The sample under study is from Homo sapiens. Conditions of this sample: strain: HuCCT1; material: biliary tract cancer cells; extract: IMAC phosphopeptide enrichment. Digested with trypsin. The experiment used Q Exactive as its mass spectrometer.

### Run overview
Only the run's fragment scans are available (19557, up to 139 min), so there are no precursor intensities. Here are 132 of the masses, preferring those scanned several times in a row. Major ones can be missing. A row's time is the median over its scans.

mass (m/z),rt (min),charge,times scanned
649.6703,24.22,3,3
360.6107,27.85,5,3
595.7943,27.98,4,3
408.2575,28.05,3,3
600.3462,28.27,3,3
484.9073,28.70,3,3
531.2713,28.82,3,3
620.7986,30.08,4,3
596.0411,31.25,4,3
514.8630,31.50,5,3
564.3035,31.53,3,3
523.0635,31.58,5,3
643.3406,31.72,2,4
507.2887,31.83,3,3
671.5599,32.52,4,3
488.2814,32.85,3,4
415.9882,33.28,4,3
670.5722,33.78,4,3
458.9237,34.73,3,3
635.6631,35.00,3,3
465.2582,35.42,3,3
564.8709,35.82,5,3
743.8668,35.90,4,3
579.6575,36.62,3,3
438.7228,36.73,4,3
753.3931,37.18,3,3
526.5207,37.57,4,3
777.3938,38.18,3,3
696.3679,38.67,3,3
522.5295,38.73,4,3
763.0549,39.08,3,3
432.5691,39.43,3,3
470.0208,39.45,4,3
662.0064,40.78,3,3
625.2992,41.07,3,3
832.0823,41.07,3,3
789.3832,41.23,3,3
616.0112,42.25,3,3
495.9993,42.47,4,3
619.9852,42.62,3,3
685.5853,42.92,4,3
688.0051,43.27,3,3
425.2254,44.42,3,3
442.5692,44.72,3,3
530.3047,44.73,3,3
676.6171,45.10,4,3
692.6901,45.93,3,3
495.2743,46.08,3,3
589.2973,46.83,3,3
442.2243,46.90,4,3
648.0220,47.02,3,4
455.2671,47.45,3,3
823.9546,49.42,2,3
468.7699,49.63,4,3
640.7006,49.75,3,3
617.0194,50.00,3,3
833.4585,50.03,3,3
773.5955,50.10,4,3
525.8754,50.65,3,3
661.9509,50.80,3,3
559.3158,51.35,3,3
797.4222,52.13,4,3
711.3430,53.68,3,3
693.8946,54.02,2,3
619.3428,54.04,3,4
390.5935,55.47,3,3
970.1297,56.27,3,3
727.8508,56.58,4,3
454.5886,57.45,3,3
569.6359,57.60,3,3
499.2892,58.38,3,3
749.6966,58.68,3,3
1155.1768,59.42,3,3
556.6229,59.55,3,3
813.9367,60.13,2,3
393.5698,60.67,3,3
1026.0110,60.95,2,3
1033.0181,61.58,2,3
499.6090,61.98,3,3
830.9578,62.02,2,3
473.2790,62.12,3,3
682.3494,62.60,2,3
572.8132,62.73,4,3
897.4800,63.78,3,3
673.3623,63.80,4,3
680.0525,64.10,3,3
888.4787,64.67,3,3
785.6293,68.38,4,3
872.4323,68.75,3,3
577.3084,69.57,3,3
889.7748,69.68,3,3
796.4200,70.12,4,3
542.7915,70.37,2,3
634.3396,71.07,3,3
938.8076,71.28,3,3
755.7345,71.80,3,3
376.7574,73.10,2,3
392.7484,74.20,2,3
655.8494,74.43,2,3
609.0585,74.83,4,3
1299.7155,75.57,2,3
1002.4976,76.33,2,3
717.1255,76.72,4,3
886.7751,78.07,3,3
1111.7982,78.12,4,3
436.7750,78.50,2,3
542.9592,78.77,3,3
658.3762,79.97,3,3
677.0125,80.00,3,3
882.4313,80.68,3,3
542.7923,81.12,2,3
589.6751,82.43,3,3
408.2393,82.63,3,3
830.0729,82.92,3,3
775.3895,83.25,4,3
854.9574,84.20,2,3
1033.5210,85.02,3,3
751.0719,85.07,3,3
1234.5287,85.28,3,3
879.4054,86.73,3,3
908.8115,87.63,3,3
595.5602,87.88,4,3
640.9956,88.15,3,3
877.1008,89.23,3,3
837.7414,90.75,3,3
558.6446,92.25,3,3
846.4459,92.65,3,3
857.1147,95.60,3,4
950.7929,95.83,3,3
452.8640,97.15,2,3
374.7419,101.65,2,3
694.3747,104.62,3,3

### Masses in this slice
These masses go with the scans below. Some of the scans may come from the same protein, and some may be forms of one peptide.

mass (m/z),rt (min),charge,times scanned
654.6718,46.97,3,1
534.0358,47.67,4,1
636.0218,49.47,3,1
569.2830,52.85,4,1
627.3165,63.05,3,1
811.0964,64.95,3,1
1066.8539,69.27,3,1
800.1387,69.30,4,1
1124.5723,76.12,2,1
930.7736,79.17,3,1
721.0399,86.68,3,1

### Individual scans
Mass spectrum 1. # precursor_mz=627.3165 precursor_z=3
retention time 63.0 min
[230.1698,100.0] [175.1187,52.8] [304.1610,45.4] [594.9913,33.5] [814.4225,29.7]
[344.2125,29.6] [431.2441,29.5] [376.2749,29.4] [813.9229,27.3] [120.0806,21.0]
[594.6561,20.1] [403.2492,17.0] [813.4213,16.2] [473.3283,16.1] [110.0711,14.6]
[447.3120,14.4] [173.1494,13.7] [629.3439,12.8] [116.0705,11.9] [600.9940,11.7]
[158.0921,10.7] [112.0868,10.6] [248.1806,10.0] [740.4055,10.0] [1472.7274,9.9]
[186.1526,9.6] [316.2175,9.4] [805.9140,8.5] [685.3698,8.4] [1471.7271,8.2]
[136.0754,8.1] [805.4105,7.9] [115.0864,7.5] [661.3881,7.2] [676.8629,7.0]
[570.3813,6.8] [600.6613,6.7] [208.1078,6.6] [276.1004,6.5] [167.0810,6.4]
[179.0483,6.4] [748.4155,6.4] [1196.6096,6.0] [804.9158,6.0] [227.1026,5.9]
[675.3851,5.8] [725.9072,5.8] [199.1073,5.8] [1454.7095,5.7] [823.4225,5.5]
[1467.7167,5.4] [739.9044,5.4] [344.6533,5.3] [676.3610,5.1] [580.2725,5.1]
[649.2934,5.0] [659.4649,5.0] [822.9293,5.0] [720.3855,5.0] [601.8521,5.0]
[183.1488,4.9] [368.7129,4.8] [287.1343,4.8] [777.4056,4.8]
Marked peaks:
112.0868,Imm-R-NH3
120.0806,Imm-F
158.0921,y1-NH3
175.1187,y1
230.1698,cleaved tag
287.1343,y2-NH3
304.1610,y2
316.2175,a1
344.2125,b1
403.2492,a2
431.2441,b2
580.2725,y4
594.6561,parent-H3PO4+++
594.9913,parent-H3PO4+++ 13C
601.8521,b7-H3PO4++
629.3439,b4
649.2934,y5-H3PO4
675.3851,b8-H3PO4++
676.3610,y9-H3PO4++
676.8629,y9-H3PO4++ 13C
739.9044,b9-H3PO4++
Suggested sequence: (tmt)-NSPTFK(tmt)S(ph)FEER
How sure: firm, 99%
Also possible: none in contention

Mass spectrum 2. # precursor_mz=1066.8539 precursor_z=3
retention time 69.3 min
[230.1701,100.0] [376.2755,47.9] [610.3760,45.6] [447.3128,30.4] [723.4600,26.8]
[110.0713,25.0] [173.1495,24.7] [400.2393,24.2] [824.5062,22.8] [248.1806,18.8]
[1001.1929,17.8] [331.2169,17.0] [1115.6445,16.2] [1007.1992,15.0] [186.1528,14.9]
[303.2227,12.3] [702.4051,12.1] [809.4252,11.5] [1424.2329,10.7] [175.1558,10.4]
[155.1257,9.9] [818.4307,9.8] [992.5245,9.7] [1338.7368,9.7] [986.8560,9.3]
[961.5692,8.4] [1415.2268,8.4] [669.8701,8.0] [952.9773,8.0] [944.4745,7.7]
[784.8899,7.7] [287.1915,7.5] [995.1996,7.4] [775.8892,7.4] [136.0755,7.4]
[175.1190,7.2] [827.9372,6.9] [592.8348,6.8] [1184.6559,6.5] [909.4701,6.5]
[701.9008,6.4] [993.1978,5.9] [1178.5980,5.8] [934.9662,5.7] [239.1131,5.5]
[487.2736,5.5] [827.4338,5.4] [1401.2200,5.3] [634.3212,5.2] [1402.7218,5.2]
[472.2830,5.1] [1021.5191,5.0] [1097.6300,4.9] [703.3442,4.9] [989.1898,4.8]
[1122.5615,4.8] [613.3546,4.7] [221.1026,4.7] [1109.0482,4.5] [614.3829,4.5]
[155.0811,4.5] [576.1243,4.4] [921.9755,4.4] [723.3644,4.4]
Marked peaks:
110.0713,Imm-H
136.0755,Imm-Y
155.0811,PG internal
221.1026,HT-H2O internal
230.1701,cleaved tag
239.1131,HT internal
303.2227,a1
331.2169,b1
376.2755,y1
400.2393,b2-H2O
447.3128,y2
472.2830,y6-H2O++
487.2736,b3-H2O
592.8348,y9-H3PO4++
610.3760,y3
634.3212,b4
669.8701,y11-H3PO4++
703.3442,b5-H3PO4
723.4600,y4
775.8892,b13-H3PO4++
824.5062,y5
909.4701,b16-H3PO4++
961.5692,y6
1097.6300,y8-H2O
1115.6445,y8
1184.6559,y9-H3PO4
1338.7368,y11-H3PO4
Suggested sequence: (tmt)-TSSES(ph)IYSRPGSSIPGS(ph)PGHTIYAK(tmt) with an M+1 precursor
How sure: fair, 70%
Also possible: (tmt)-TSSESIYS(ph)RPGSSIPGS(ph)PGHTIYAK(tmt) with an M+1 precursor - speculative, 10%; (tmt)-TS(ph)SESIYSRPGSSIPGS(ph)PGHTIYAK(tmt) with an M+1 precursor - speculative, 5%; something else - speculative, 15%
The fragments leave the site open.

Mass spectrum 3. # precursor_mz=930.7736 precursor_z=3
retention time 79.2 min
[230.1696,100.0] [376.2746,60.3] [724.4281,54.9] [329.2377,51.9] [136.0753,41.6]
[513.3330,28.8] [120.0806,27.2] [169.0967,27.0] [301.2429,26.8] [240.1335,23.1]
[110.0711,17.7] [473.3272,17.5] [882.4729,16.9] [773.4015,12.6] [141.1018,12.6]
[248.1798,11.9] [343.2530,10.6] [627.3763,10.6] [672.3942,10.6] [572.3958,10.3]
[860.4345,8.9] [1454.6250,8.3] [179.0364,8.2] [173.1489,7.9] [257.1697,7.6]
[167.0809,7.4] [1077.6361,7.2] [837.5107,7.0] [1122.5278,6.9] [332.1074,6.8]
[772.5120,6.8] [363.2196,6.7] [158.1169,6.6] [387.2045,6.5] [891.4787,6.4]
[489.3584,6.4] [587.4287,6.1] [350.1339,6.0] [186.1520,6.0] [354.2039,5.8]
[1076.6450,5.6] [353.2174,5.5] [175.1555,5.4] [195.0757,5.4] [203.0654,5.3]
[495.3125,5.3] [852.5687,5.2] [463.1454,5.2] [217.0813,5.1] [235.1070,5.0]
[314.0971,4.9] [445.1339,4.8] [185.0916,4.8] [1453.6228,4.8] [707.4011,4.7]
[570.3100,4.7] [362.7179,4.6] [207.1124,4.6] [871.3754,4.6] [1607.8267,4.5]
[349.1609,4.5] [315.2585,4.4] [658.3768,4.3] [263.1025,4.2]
Marked peaks:
110.0711,Imm-H
120.0806,Imm-F
136.0753,Imm-Y
141.1018,PA-CO internal
169.0967,PA internal
203.0654,DS internal
207.1124,SF-CO internal
217.0813,SE internal
230.1696,cleaved tag
235.1070,SF internal
240.1335,PAA internal
257.1697,y2++
263.1025,FD internal
301.2429,a1
314.0971,DSE-H2O internal
329.2377,b1
332.1074,DSE internal
349.1609,PNH internal
350.1339,DSF internal
353.2174,PAAL internal
354.2039,y4-NH3++
362.7179,y4++
376.2746,y1
495.3125,b3-H3PO4
513.3330,y2
627.3763,y3
658.3768,b4-H3PO4
707.4011,y4-NH3
724.4281,y4
773.4015,b5-H3PO4
837.5107,y5
860.4345,b6-H3PO4
871.3754,b5
1076.6450,y8
1122.5278,b8-H3PO4
1453.6228,b11-H3PO4
1454.6250,b11-H3PO4 13C
Suggested sequence: (tmt)-VPS(ph)YDSFDSEDYPAALPNHK(tmt)
How sure: firm, 99%
Also possible: none in contention

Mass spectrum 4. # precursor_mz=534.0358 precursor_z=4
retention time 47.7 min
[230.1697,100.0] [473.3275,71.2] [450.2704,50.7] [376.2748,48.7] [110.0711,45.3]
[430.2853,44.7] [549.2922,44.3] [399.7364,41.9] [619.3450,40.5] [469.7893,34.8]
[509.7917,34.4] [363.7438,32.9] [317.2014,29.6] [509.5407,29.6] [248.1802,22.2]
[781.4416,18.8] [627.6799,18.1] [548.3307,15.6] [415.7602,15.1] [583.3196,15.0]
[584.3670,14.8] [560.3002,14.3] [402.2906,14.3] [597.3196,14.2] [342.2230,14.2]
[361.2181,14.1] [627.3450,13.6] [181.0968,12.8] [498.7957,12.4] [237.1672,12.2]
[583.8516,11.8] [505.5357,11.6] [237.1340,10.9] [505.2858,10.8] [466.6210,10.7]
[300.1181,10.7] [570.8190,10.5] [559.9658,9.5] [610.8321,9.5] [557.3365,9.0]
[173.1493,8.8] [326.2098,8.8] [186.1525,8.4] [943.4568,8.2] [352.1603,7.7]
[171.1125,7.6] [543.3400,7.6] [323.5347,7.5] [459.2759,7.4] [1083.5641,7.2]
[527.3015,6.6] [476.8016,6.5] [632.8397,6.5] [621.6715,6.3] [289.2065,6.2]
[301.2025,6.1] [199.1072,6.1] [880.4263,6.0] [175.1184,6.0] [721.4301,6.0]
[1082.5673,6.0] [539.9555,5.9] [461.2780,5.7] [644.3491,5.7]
Marked peaks:
110.0711,Imm-H
230.1697,cleaved tag
289.2065,a1
300.1181,DPS internal
301.2025,y3-H3PO4++
317.2014,b1
342.2230,b4++
376.2748,y1
399.7364,b5++
402.2906,a2
430.2853,b2
469.7893,y6-H3PO4++
509.5407,parent-H3PO4++++
509.7917,parent-H3PO4++++ 13C
527.3015,y7-H3PO4++
549.2922,b8++
570.8190,y8-H3PO4++
597.3196,b9-NH3++
619.3450,y9-H3PO4++
781.4416,b5-NH3
Suggested sequence: (tmt)-SIPRDPSDLSHS(ph)RK(tmt)
How sure: fair, 80%
Also possible: (tmt)-SIPRDPSDLS(ph)HSRK(tmt) - speculative, 20%
The fragments leave the site open.

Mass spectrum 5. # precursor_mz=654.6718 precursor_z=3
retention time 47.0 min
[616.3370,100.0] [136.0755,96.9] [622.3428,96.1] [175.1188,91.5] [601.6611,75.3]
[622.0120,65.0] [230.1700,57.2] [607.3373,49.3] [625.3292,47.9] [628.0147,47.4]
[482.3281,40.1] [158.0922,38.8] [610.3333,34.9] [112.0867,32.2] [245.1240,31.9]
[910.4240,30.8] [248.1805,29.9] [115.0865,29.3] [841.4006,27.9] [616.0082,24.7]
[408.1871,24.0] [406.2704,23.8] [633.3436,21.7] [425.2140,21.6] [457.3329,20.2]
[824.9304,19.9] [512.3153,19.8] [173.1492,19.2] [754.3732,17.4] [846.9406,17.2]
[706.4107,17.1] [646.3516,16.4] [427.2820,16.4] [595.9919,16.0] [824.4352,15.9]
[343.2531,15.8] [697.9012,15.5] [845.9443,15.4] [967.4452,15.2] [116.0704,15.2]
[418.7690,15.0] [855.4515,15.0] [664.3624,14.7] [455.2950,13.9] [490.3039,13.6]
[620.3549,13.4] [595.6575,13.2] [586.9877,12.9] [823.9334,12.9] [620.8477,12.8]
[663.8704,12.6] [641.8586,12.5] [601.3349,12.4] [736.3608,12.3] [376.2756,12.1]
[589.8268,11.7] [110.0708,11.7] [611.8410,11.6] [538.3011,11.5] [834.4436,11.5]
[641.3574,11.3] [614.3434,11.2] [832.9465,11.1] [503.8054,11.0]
Marked peaks:
112.0867,Imm-R-NH3
136.0755,Imm-Y
158.0922,y1-NH3
175.1188,y1
230.1700,cleaved tag
245.1240,y2-NH3
343.2531,b1
408.1871,y3-NH3
418.7690,b5-NH3++
425.2140,y3
427.2820,b5++
482.3281,b2-NH3
512.3153,b7-H3PO4++
538.3011,y4
620.3549,b9-H3PO4++
622.0120,parent-H3PO4+++
622.3428,parent-H3PO4+++ 13C
625.3292,y5
663.8704,b10-H3PO4++
736.3608,y6-H2O
754.3732,y6
841.4006,y7
910.4240,y8-H3PO4
Suggested sequence: (tmt)-LRPTRTS(ph)SESIYSR
How sure: good, 90%
Also possible: (tmt)-LRPTRT(ph)SSESIYSR - speculative, 5%
The fragments leave the site open.

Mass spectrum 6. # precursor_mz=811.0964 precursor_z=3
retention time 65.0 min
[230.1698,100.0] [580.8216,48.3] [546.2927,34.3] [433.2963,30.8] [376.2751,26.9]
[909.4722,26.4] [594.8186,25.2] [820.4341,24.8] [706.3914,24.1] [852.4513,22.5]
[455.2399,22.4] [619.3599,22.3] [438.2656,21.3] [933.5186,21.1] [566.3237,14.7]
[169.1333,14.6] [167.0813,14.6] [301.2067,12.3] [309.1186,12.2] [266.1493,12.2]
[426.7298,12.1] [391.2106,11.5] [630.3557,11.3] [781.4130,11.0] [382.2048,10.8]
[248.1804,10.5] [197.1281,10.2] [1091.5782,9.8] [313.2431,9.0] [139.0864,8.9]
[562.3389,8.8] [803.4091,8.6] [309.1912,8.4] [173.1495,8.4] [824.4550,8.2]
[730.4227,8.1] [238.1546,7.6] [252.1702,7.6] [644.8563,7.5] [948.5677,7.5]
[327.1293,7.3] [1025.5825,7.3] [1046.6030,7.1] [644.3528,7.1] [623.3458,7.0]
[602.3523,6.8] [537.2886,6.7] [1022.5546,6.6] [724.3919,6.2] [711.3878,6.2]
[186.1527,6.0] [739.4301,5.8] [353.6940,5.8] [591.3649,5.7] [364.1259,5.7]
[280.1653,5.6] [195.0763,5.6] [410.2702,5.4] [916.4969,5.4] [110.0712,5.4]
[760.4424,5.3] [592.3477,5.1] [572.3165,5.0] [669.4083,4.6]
Marked peaks:
110.0712,Imm-H
169.1333,PV-CO internal
197.1281,PV internal
230.1698,cleaved tag
301.2067,b1
364.1259,S(ph)PV internal
376.2751,y1
382.2048,b6-H2O++
391.2106,b6++
410.2702,a2
426.7298,b7++
433.2963,y2
438.2656,b2
455.2399,b8++
546.2927,b10-H3PO4++
562.3389,y3
566.3237,b3
594.8186,b11-H3PO4++
619.3599,y4
623.3458,b4
644.3528,b12-H3PO4++
644.8563,b12-H3PO4++ 13C
706.3914,y5
724.3919,b5
781.4130,b6
803.4091,y6-NH3
820.4341,y6
824.4550,a7
852.4513,b7
909.4722,b8
916.4969,y7-NH3
933.5186,y7
1022.5546,b9
1046.6030,y8
1091.5782,b10-H3PO4
Suggested sequence: (tmt)-AHQGTGAGIS(ph)PVILNSGEGK(tmt)
How sure: firm, 99%
Also possible: none in contention

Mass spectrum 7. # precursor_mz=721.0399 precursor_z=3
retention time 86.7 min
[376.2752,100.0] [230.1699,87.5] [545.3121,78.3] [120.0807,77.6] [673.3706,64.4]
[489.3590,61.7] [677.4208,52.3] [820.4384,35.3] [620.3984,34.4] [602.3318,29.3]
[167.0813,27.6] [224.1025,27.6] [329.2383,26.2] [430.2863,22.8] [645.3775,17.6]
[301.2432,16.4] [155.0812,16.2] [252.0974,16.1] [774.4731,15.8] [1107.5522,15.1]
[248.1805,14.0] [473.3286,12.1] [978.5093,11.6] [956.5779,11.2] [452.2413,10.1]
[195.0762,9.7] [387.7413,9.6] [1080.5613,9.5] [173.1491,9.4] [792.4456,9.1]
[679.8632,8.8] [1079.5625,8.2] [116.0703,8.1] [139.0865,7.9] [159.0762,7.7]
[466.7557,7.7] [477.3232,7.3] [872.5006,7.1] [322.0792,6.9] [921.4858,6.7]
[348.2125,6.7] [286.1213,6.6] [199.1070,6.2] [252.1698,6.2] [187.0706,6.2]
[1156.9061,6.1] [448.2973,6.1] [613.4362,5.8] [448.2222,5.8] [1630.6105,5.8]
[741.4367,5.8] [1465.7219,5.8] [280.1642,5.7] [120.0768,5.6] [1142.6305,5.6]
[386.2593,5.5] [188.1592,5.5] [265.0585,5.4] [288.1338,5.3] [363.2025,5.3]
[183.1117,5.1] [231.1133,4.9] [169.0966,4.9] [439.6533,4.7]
Marked peaks: none made
Suggested sequence: no confident match

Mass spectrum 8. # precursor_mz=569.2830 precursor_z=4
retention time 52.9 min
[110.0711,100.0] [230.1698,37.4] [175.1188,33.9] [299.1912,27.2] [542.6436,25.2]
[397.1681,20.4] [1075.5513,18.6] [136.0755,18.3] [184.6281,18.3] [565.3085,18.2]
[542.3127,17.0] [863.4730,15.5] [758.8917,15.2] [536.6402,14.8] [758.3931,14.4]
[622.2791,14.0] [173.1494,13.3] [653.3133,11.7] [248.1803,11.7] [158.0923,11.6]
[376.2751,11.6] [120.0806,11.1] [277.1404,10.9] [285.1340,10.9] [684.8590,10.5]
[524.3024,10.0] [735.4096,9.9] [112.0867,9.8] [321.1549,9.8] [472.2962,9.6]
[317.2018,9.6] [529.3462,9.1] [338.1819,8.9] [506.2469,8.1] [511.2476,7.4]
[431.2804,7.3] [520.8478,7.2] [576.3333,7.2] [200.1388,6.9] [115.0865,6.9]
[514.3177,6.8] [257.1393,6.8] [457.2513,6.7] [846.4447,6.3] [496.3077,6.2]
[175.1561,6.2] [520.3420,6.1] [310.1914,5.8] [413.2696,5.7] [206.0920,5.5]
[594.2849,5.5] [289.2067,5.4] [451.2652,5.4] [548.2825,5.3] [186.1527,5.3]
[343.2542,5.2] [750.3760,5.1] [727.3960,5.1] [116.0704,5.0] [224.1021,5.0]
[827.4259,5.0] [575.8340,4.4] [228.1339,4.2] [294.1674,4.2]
Marked peaks:
110.0711,Imm-H
112.0867,Imm-R-NH3
120.0806,Imm-F
136.0755,Imm-Y
158.0923,y1-NH3
175.1188,y1
200.1388,IN-CO internal
228.1339,IN internal
230.1698,cleaved tag
257.1393,HF-CO internal
285.1340,HF internal
294.1674,HR internal
321.1549,y2-NH3
338.1819,y2
397.1681,b1
451.2652,y3
506.2469,HRPD internal
511.2476,PDQGI internal
524.3024,b3-H3PO4
548.2825,y4-NH3
565.3085,y4
594.2849,a3
622.2791,b3
684.8590,y11++
735.4096,y6
758.3931,y12++
758.8917,y12++ 13C
846.4447,y7-NH3
863.4730,y7
1075.5513,y9
Suggested sequence: (tmt)-S(ph)PQHFHRPDQGINIYR
How sure: firm, 99%
Also possible: none in contention

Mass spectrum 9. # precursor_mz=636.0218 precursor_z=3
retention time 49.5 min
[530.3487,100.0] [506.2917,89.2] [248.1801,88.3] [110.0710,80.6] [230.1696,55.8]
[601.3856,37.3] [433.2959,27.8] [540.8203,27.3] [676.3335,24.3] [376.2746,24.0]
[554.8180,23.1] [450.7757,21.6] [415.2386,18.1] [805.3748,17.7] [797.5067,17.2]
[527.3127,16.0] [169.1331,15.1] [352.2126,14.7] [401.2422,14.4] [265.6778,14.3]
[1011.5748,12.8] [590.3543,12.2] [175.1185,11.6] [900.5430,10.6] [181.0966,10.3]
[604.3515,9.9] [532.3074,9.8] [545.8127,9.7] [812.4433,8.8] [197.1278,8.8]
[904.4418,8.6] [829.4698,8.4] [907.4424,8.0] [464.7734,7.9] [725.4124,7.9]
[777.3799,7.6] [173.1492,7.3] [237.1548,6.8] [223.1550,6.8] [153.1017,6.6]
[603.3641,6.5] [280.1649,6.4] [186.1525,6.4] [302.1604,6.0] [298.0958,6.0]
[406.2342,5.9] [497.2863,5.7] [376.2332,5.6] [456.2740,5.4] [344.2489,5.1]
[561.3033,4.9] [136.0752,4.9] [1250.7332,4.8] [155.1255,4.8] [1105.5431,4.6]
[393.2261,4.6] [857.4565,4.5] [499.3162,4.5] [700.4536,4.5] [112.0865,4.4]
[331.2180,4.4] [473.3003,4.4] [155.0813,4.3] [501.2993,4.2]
Marked peaks:
112.0865,Imm-R-NH3
155.0813,PG internal
169.1331,PV-CO internal
197.1278,PV internal
230.1696,cleaved tag
237.1548,b2++
265.6778,y3++
376.2746,y1
406.2342,b6-H2O++
415.2386,b6++
433.2959,y2
456.2740,b2-NH3
464.7734,b7++
473.3003,b2
506.2917,b8-H3PO4++
527.3127,b3-NH3
530.3487,y3
554.8180,b9-H3PO4++
601.3856,y4
603.3641,parent-H3PO4+++
604.3515,b10-H3PO4++
700.4536,y5
725.4124,b5-NH3
797.5067,y6
812.4433,b6-NH3
829.4698,b6
1011.5748,b8-H3PO4
Suggested sequence: (tmt)-SRAPTSVT(ph)PVAPGK(tmt)
How sure: firm, 99%
Also possible: none in contention

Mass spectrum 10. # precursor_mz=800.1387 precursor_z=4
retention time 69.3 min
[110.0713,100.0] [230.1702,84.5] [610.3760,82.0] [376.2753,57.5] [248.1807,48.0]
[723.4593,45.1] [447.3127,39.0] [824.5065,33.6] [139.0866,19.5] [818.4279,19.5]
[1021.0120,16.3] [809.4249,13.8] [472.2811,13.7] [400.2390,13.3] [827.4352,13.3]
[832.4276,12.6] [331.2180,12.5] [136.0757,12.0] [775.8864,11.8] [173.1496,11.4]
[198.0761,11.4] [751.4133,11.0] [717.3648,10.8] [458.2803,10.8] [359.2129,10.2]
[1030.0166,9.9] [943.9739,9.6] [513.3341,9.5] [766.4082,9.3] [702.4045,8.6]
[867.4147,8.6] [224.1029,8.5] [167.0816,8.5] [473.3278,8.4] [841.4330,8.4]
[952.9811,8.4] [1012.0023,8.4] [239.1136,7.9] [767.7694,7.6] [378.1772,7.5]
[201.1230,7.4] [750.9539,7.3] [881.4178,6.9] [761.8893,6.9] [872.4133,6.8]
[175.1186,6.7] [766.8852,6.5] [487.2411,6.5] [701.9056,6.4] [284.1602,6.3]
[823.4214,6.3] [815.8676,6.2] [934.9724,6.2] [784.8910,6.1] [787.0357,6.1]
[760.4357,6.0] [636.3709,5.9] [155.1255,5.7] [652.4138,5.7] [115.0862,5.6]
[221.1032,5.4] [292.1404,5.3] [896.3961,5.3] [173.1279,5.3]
Marked peaks:
110.0713,Imm-H
136.0757,Imm-Y
173.1279,SI-CO internal
201.1230,SI internal
221.1032,HT-H2O internal
230.1702,cleaved tag
239.1136,HT internal
292.1404,PGH internal
331.2180,b1
376.2753,y1
400.2390,b2-H3PO4
447.3127,y2
472.2811,y6-H2O++
610.3760,y3
723.4593,y4
766.8852,y12-NH3++
775.8864,b13-H3PO4++
815.8676,b13-H2O++
824.5065,y5
832.4276,b14-H3PO4++
872.4133,b14-H2O++
881.4178,b14++
896.3961,b6-H2O
Suggested sequence: (tmt)-TS(ph)SESIYSRPGSSIPGS(ph)PGHTIYAK(tmt)
How sure: speculative, 35%
Also possible: (tmt)-TSS(ph)ESIYSRPGSSIPGS(ph)PGHTIYAK(tmt) - speculative, 10%; (tmt)-TS(ph)SES(ph)IYSRPGSSIPGSPGHTIYAK(tmt) - speculative, 10%; (tmt)-TS(ph)S(ph)ESIYSRPGSSIPGSPGHTIYAK(tmt) - speculative, 10%; something else - speculative, 35%
The fragments leave the site open.

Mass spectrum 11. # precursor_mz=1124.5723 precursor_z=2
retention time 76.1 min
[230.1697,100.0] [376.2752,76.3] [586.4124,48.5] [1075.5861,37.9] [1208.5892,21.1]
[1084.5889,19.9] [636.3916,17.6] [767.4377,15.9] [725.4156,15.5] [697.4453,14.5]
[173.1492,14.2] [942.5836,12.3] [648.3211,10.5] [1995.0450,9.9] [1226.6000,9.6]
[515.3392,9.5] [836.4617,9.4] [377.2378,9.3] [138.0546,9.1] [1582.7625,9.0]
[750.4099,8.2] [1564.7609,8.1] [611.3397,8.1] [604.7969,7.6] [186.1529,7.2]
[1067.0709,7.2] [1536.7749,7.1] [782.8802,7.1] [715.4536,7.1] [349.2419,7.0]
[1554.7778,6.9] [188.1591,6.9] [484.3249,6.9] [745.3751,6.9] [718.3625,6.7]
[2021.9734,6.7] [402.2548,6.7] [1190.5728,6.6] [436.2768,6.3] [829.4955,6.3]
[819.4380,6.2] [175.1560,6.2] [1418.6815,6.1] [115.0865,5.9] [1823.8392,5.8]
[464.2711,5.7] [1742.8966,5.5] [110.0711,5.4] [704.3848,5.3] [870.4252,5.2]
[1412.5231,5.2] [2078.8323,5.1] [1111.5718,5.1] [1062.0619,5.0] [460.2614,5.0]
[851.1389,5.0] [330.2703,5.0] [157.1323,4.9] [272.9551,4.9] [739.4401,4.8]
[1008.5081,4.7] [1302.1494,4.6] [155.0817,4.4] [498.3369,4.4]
Marked peaks:
230.1697,cleaved tag
349.2419,a1
376.2752,y1
377.2378,b1
436.2768,a2
464.2711,b2
586.4124,y3
604.7969,b8-H3PO4++
611.3397,b3
697.4453,y4-H2O
715.4536,y4
718.3625,b10-H3PO4++
739.4401,a4
750.4099,b4-NH3
767.4377,b4
782.8802,b11-H3PO4++
829.4955,y5
836.4617,b5-H3PO4
942.5836,y6
1075.5861,parent-H3PO4++
1208.5892,b8-H3PO4
1564.7609,b11-H3PO4
Suggested sequence: (tmt)-FSFRS(ph)QEDLNEPIK(tmt)
How sure: firm, 99%
Also possible: none in contention

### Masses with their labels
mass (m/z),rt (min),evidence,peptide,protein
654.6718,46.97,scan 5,(tmt)-LRPTRTS(ph)SESIYSR (site uncertain),ABLIM1
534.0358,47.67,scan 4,(tmt)-SIPRDPSDLSHS(ph)RK(tmt) (site uncertain),EEPD1
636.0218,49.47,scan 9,(tmt)-SRAPTSVT(ph)PVAPGK(tmt),DCP1B
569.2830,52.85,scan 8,(tmt)-S(ph)PQHFHRPDQGINIYR,a variant or close relative of ABLIM1
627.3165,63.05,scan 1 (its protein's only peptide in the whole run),(tmt)-NSPTFK(tmt)S(ph)FEER,TPD52L1 (rests on one peptide)
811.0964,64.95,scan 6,(tmt)-AHQGTGAGIS(ph)PVILNSGEGK(tmt),DCP1B
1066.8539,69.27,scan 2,(tmt)-TSSES(ph)IYSRPGSSIPGS(ph)PGHTIYAK(tmt) with an M+1 precursor (site uncertain),ABLIM1
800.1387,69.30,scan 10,(tmt)-TS(ph)SESIYSRPGSSIPGS(ph)PGHTIYAK(tmt) (only a guess),"ABLIM1, if the peptide is right"
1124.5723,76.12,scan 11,(tmt)-FSFRS(ph)QEDLNEPIK(tmt),CLASP1
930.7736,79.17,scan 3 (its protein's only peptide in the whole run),(tmt)-VPS(ph)YDSFDSEDYPAALPNHK(tmt),ETS1 (rests on one peptide)
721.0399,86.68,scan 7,unknown,-

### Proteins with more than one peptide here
- Scans 2, 5 and 8: 3 peptides of Actin-binding LIM protein 1 (ABLIM1, O14639) or of its close relatives. Scan 10 may belong here too.
- Scans 6 and 9: 2 peptides of mRNA-decapping enzyme 1B (DCP1B, Q8IZD4). These scans cover residues 138-157 and 385-398 of its 617 residues.